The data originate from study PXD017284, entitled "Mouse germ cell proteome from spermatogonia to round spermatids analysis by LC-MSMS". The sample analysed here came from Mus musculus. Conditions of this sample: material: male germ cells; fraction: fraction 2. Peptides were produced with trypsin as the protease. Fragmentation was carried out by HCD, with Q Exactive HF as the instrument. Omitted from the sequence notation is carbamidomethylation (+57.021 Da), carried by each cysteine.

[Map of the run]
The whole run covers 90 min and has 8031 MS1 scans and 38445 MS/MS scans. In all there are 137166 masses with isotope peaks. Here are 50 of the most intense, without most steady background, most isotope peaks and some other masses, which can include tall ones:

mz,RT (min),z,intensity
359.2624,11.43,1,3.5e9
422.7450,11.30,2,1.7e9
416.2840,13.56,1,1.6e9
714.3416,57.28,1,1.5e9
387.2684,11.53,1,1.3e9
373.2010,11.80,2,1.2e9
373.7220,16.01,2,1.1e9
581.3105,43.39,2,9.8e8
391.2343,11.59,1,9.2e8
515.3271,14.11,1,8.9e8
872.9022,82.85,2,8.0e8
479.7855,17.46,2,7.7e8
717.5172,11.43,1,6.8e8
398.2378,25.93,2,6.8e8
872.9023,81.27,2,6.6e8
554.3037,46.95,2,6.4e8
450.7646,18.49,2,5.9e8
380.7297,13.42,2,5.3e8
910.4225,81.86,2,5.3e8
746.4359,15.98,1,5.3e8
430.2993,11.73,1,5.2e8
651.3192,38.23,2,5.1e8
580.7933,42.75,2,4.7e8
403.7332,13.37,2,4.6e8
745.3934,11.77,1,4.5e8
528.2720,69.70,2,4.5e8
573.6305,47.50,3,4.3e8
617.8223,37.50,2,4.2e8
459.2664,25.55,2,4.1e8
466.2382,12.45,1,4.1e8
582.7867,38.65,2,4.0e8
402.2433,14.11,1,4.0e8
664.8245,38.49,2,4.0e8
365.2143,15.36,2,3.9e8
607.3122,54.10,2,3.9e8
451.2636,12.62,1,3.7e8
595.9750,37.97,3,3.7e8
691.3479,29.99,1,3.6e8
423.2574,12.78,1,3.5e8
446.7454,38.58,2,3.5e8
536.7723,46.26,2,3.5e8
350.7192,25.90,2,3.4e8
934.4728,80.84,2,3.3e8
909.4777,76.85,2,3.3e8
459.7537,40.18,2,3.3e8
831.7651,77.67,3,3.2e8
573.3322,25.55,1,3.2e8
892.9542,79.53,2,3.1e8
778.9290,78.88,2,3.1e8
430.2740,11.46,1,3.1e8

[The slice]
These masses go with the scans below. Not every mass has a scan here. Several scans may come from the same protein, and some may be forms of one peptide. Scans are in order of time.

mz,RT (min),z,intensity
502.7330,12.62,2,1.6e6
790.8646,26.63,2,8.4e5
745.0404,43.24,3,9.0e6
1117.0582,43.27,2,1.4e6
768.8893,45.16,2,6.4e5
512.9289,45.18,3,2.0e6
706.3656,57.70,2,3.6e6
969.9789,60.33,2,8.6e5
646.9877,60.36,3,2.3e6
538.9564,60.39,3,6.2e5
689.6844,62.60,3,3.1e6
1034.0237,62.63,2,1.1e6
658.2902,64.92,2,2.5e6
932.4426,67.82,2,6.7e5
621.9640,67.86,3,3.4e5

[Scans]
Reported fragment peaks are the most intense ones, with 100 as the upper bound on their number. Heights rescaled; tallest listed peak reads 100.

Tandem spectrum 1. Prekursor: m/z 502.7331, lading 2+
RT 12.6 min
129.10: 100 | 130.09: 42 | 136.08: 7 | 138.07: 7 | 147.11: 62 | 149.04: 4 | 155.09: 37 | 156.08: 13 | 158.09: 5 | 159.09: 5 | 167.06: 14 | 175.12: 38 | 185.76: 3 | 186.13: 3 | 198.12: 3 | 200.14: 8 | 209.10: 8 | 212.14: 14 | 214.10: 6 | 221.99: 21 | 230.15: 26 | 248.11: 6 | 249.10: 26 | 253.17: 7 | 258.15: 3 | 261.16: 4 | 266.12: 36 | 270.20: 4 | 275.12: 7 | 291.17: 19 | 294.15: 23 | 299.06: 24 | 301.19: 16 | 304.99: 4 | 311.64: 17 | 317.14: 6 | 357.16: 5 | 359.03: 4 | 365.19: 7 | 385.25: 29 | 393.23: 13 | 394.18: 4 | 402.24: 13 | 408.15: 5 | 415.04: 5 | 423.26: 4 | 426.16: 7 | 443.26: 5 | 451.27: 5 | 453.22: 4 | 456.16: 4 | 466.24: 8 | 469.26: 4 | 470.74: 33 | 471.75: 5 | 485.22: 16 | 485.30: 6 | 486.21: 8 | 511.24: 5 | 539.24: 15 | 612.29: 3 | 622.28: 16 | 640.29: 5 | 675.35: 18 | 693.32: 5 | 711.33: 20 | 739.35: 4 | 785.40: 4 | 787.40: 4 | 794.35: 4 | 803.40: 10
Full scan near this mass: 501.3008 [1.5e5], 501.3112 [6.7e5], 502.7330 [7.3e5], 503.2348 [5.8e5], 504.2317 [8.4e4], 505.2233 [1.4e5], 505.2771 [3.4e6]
What each peak is:
147.11: y1+
294.15: y2+
365.19: y3+
466.24: y4+
739.35: y6+
266.12: b2+
426.16: b3+
539.24: b4+
640.29: b5+
711.33: b6+
129.10: y1-H2O+
130.09: y1-NH3+
230.15: y2-CH4SO+
301.19: y3-CH4SO+
402.24: y4-CH4SO+
675.35: y6-CH4SO+
248.11: b2-H2O+
249.10: b2-NH3+
408.15: b3-H2O+
622.28: b5-H2O+
311.64: b5-H2O++
693.32: b6-H2O+
511.24: a4+
612.29: a5+
470.74: precursor-CH4SO++
Best match: HQCITAM(ox)K - very high, 99%

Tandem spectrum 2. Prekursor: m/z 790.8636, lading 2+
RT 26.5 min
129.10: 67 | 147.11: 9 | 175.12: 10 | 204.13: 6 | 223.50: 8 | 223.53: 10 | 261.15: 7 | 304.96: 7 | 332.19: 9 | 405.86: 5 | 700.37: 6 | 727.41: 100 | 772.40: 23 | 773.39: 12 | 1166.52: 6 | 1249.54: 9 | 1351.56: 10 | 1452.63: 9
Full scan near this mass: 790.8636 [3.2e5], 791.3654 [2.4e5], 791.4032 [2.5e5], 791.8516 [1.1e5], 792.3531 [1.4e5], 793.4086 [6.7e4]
What each peak is:
147.11: y1+
261.15: y2+
332.19: y3+
1452.63: y14+
1249.54: b12+
129.10: y1-H2O+
Best match: KTGQAAGFSYTDANK and a sodium ion in place of a proton (+21.982 Da), position not fixed by the fragments - low, 40%

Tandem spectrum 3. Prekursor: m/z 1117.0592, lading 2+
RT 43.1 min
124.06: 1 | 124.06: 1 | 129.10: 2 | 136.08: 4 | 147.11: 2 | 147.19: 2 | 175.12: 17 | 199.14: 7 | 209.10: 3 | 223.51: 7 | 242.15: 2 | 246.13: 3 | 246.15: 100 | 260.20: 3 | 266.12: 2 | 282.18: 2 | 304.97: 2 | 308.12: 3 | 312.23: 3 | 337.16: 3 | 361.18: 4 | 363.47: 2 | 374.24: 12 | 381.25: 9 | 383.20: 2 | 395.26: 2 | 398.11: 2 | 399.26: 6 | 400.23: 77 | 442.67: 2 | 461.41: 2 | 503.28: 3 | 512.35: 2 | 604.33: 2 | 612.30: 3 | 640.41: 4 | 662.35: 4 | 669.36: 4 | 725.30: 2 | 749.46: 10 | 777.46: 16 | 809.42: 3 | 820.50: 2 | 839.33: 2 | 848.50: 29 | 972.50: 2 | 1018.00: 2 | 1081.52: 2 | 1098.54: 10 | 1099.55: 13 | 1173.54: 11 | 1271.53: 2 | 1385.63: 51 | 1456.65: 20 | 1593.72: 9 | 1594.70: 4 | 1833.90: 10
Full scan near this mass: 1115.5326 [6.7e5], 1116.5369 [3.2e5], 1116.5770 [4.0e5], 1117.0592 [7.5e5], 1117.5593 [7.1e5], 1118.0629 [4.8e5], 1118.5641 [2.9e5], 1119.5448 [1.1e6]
What each peak is:
175.12: y1+
400.23: y3+
612.30: y5+
1173.54: y11+
1385.63: y13+
1456.65: y14+
1593.72: y15+
1018.00: y19++
199.14: b2+
312.23: b3+
399.26: b4+
512.35: b5+
640.41: b6+
777.46: b7+
848.50: b8+
1833.90: b18+
383.20: y3-NH3+
1271.53: y12-NH3+
381.25: b4-H2O+
820.50: a8+
209.10: internal HA
242.15: internal LQ
266.12: internal QH
337.16: internal QHA
Best match: VVLSLQHAPDATSNSTPDPQR - very high, 99%

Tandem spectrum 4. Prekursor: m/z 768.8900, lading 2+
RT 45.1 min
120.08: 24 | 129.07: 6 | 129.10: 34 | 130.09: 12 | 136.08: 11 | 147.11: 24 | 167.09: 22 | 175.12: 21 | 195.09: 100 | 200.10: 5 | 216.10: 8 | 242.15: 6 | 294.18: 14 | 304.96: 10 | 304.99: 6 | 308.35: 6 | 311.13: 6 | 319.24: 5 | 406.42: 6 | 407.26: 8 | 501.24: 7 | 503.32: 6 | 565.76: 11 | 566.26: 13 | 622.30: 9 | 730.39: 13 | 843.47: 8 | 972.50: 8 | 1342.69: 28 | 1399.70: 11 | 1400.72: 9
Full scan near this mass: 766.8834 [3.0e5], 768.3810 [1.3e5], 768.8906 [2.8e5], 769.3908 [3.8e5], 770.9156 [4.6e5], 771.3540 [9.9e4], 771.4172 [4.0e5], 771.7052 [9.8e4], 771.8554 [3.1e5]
What each peak is:
147.11: y1+
294.18: y2+
407.26: y3+
730.39: y6+
843.47: y7+
972.50: y8+
1342.69: y12+
195.09: b2+
501.24: b10++
565.76: b11++
622.30: b12++
129.10: y1-H2O+
130.09: y1-NH3+
167.09: a2+
120.08: immonium F
566.26: b11++ 13C
Best match: HGPSSVEIGHELFK - very high, 99%

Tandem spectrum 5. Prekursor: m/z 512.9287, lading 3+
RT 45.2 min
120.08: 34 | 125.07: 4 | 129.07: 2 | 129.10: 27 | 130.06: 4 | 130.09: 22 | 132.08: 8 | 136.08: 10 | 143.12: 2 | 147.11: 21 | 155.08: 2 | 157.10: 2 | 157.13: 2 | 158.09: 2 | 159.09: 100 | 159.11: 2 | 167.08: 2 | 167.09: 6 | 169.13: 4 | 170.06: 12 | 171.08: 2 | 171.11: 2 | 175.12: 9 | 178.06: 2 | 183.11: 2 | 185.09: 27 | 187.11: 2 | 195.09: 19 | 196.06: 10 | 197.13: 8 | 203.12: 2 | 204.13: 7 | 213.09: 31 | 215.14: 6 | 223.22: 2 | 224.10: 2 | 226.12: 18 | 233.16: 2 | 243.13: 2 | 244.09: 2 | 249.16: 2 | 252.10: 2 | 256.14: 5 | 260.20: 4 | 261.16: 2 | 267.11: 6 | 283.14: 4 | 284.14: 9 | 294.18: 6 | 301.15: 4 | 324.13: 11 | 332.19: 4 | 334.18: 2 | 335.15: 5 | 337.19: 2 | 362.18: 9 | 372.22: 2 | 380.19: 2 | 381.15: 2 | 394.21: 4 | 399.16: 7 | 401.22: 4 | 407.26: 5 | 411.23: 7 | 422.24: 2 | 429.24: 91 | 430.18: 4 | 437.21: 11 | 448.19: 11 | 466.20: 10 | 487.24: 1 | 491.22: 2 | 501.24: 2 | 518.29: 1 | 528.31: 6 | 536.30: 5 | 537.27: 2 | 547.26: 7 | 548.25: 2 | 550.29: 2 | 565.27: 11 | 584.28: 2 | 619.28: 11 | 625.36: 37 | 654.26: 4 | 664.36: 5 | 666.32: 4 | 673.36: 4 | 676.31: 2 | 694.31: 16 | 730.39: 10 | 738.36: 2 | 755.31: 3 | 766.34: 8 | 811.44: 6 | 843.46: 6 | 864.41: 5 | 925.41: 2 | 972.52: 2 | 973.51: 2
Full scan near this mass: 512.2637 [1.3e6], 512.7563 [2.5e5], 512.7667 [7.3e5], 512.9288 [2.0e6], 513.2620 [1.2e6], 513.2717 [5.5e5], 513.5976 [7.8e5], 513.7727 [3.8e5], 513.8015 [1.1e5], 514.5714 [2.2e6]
The same neutral mass as scan 4, at another charge and at about the same time. Shared peaks include that scan's b2+, b10++, y1+, y2+, y3+, y6+, y7+ and y8+.
What each peak is:
147.11: y1+
294.18: y2+
407.26: y3+
204.13: y3++
536.30: y4+
673.36: y5+
337.19: y5++
730.39: y6+
843.46: y7+
422.24: y7++
972.52: y8+
195.09: b2+
466.20: b5+
565.27: b6+
283.14: b6++
694.31: b7+
864.41: b9+
501.24: b10++
129.10: y1-H2O+
130.09: y1-NH3+
518.29: y4-H2O+
448.19: b5-H2O+
547.26: b6-H2O+
676.31: b7-H2O+
167.09: a2+
537.27: a6+
666.32: a7+
324.13: internal GHE
362.18: internal HEL-H2O
380.19: internal HEL
437.21: internal EIGH
120.08: immonium F
Best match: HGPSSVEIGHELFK - very high, 99%
Probable co-eluting peptide: DPWPVPQGK/2 at m/z 512.26, with b2+ 213.09, y3+ 332.19, b3+ 399.16, y4+ 429.24, y5+ 528.31, y6+ 625.36, y7+ 811.44

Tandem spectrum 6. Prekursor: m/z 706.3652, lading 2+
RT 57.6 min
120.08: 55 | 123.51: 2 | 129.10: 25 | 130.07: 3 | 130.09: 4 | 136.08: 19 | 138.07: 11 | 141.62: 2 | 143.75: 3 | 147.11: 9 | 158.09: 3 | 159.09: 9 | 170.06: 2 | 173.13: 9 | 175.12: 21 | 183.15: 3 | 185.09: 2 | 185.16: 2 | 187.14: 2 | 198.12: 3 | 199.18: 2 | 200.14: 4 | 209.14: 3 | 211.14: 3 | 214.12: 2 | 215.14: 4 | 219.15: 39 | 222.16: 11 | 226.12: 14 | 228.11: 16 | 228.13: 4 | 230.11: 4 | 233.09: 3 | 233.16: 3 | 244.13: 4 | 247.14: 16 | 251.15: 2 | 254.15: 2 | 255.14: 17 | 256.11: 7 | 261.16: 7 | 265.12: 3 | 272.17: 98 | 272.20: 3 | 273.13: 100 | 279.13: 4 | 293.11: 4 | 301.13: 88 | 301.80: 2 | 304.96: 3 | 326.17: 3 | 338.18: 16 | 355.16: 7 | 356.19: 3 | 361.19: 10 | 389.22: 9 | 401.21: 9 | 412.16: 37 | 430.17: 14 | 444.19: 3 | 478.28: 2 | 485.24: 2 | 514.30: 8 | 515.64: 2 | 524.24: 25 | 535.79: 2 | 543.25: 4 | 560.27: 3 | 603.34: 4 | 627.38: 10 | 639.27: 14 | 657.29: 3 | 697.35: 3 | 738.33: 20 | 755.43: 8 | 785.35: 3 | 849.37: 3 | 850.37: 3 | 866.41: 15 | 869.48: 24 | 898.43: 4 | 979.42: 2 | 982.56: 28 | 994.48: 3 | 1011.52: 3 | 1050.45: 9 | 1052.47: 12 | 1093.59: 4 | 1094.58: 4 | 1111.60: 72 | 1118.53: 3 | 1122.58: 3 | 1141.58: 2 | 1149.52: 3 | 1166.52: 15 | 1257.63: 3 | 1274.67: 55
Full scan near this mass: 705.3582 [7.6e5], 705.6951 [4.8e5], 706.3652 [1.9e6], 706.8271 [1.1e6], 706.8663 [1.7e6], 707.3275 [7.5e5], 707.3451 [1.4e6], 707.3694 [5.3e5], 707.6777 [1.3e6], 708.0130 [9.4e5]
What each peak is:
175.12: y1+
272.17: y2+
401.21: y3+
514.30: y4+
627.38: y5+
755.43: y6+
869.48: y7+
982.56: y8+
1111.60: y9+
1274.67: y10+
301.13: b2+
430.17: b3+
543.25: b4+
657.29: b5+
785.35: b6+
898.43: b7+
1011.52: b8+
158.09: y1-NH3+
255.14: y2-NH3+
1093.59: y9-H2O+
1094.58: y9-NH3+
1257.63: y10-NH3+
412.16: b3-H2O+
273.13: a2+
200.14: internal LN-CO
228.13: internal LN
265.12: internal YE-CO
293.11: internal YE
356.19: internal LNQ
136.08: immonium Y
Best match: HYELNQLLEPR - very high, 99%
Probable co-eluting peptide: FVNWQVDGEYR/2 at m/z 706.83, with b2+ 247.14, y2+ 338.18, b3+ 361.19, y4+ 524.24, y5+ 639.27, y6+ 738.33, y9+ 1166.52

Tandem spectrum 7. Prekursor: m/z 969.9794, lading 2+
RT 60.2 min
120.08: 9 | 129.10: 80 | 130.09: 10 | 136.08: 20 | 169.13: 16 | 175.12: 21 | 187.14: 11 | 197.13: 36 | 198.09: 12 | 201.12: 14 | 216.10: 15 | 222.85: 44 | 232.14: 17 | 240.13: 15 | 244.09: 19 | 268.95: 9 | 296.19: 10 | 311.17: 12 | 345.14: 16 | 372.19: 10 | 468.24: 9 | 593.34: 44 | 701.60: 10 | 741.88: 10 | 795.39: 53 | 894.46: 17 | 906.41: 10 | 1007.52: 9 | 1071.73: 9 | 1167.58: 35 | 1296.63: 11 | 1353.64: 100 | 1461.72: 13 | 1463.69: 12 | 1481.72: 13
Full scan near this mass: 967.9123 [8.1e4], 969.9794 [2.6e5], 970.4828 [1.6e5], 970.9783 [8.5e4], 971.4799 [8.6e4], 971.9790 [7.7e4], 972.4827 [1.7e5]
What each peak is:
175.12: y1+
232.14: y2+
593.34: y5+
795.39: y7+
894.46: y8+
1167.58: y10+
1296.63: y11+
1353.64: y12+
1481.72: y13+
197.13: b2-H2O+
311.17: b3-H2O+
187.14: a2+
198.09: internal TN-H2O
216.10: internal TN
244.09: internal NE
345.14: internal TNE
372.19: internal NEK
120.08: immonium F
Best match: ITNEKGECIVSDFTIGR - very high, 99%

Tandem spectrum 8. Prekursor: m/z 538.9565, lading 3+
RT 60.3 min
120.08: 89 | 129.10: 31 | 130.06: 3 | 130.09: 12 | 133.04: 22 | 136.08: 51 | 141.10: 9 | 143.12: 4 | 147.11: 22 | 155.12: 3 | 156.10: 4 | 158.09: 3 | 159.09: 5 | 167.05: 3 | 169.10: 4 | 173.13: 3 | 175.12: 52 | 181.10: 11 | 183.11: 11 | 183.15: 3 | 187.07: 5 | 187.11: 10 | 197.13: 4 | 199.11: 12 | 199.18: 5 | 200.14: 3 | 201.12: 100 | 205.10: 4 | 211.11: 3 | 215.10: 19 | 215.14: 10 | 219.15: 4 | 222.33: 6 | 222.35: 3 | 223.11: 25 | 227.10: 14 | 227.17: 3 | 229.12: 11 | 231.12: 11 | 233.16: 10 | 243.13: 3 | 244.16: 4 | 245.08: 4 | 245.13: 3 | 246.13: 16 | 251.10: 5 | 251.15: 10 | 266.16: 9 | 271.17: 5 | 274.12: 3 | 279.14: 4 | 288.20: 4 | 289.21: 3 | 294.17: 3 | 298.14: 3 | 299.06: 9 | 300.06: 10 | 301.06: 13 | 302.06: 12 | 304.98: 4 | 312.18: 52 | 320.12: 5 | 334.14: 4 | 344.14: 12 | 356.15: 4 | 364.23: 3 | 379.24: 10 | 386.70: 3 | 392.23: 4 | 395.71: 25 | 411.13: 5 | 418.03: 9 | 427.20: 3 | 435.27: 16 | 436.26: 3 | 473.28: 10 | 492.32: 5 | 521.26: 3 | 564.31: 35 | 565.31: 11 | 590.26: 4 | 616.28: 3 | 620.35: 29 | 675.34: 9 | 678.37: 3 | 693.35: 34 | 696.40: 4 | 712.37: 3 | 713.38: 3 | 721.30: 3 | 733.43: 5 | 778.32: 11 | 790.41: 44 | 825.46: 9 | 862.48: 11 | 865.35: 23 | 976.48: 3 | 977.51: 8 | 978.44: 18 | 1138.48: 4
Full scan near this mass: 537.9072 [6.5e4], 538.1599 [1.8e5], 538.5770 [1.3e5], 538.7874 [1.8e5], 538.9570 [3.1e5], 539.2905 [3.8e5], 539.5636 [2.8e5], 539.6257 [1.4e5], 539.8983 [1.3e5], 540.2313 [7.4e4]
What each peak is:
175.12: y1+
288.20: y2+
435.27: y3+
564.31: y4+
693.35: y5+
790.41: y6+
395.71: y6++
266.16: b2+
379.24: b3+
492.32: b4+
825.46: b7+
158.09: y1-NH3+
271.17: y2-NH3+
675.34: y5-H2O+
386.70: y6-H2O++
712.37: b12-NH3++
334.14: internal FGE
356.15: internal EPE
364.23: internal HLI
120.08: immonium F
Best match: KHLIFGEPEEFIR - very high, 99%

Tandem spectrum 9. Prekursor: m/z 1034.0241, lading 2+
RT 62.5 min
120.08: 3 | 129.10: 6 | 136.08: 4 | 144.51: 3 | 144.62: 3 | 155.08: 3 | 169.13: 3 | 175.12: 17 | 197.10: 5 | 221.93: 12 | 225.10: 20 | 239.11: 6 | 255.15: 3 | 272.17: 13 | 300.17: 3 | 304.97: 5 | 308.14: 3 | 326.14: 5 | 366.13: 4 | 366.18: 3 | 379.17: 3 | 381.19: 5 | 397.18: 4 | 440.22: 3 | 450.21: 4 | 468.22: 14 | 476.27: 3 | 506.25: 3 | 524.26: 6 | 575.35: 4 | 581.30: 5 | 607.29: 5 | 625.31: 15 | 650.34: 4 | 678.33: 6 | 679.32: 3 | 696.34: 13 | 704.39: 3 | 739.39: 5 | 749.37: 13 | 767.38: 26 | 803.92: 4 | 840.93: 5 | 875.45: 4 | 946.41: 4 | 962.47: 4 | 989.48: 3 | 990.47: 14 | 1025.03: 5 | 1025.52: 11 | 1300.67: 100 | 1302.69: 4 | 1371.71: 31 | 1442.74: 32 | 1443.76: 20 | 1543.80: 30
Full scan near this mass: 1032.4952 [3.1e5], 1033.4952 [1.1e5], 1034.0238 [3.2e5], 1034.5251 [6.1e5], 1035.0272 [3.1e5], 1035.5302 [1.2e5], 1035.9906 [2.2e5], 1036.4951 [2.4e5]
What each peak is:
175.12: y1+
476.27: y4+
575.35: y5+
704.39: y6+
962.47: y8+
1300.67: y11+
1371.71: y12+
1442.74: y13+
1543.80: y14+
840.93: y15++
300.17: b2+
524.26: b4+
625.31: b5+
696.34: b6+
767.38: b7+
875.45: y16-H2O++
506.25: b4-H2O+
607.29: b5-H2O+
678.33: b6-H2O+
749.37: b7-H2O+
272.17: a2+
739.39: a7+
1025.03: precursor-H2O++
1025.52: precursor-NH3++
197.10: internal SH-CO
225.10: internal SH
239.11: internal HT
308.14: internal SHT-H2O
326.14: internal SHT
381.19: internal HTAA
397.18: internal SHTA
Best match: WLSHTAAPQIEEEVSLTR - very high, 99%

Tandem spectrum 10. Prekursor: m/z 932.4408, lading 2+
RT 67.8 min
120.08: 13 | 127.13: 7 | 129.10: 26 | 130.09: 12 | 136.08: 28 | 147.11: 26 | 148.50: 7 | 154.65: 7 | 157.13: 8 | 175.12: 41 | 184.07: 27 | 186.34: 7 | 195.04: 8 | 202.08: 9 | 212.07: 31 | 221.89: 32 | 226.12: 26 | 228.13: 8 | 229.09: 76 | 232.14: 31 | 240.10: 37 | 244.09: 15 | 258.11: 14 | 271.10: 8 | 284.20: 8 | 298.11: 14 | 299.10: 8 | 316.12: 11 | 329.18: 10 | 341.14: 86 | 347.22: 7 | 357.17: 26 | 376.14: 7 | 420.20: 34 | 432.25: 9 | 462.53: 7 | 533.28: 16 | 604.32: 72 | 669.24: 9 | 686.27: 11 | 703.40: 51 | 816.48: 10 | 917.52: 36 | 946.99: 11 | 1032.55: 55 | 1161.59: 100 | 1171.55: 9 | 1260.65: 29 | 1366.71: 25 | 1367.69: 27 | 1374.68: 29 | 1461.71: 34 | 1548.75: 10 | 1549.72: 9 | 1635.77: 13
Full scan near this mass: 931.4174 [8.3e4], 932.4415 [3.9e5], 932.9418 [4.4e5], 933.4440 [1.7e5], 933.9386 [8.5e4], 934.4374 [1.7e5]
What each peak is:
175.12: y1+
420.20: y3+
533.28: y4+
604.32: y5+
703.40: y6+
816.48: y7+
917.52: y8+
1032.55: y9+
1161.59: y10+
1260.65: y11+
1374.68: y12+
1461.71: y13+
1548.75: y14+
1635.77: y15+
229.09: b2+
316.12: b3+
212.07: b2-NH3+
298.11: b3-H2O+
299.10: b3-NH3+
686.27: b7-NH3+
184.07: internal NS-H2O
202.08: internal NS
228.13: internal LN
284.20: internal IVA
376.14: internal NSSS
Best match: NNSSSNVEDTIVALNMR - very high, 99%

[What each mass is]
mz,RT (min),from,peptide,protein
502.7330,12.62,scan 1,HQCITAM(ox)K,Nup98
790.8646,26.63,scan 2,"KTGQAAGFSYTDANK and a sodium ion in place of a proton (+21.982 Da), position not fixed by the fragments (only a guess)","Cycs, if the peptide is right"
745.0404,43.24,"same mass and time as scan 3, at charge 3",VVLSLQHAPDATSNSTPDPQR,Nup98
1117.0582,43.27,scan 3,VVLSLQHAPDATSNSTPDPQR,Nup98
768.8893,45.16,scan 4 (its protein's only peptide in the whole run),HGPSSVEIGHELFK,Smyd4 (rests on one peptide)
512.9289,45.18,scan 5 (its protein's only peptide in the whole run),HGPSSVEIGHELFK,Smyd4 (rests on one peptide)
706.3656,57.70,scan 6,HYELNQLLEPR,Nup98
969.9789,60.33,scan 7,ITNEKGECIVSDFTIGR,Nup98
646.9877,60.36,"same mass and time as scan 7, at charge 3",ITNEKGECIVSDFTIGR,Nup98
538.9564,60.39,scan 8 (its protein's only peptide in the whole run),KHLIFGEPEEFIR,Mageb1 (rests on one peptide)
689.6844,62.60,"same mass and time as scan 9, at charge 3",WLSHTAAPQIEEEVSLTR,Nup98
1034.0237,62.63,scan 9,WLSHTAAPQIEEEVSLTR,Nup98
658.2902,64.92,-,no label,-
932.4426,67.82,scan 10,NNSSSNVEDTIVALNMR,Nup98
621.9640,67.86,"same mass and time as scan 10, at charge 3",NNSSSNVEDTIVALNMR,Nup98

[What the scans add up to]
- Scans 1, 3, 6, 7, 9 and 10: 6 peptides of Nuclear pore complex protein Nup98-Nup96 (Nup98, Q6PFD9). These scans cover residues 186-193, 678-694, 753-769, 1308-1325, 1502-1512 and 1756-1776 of its 1816 residues.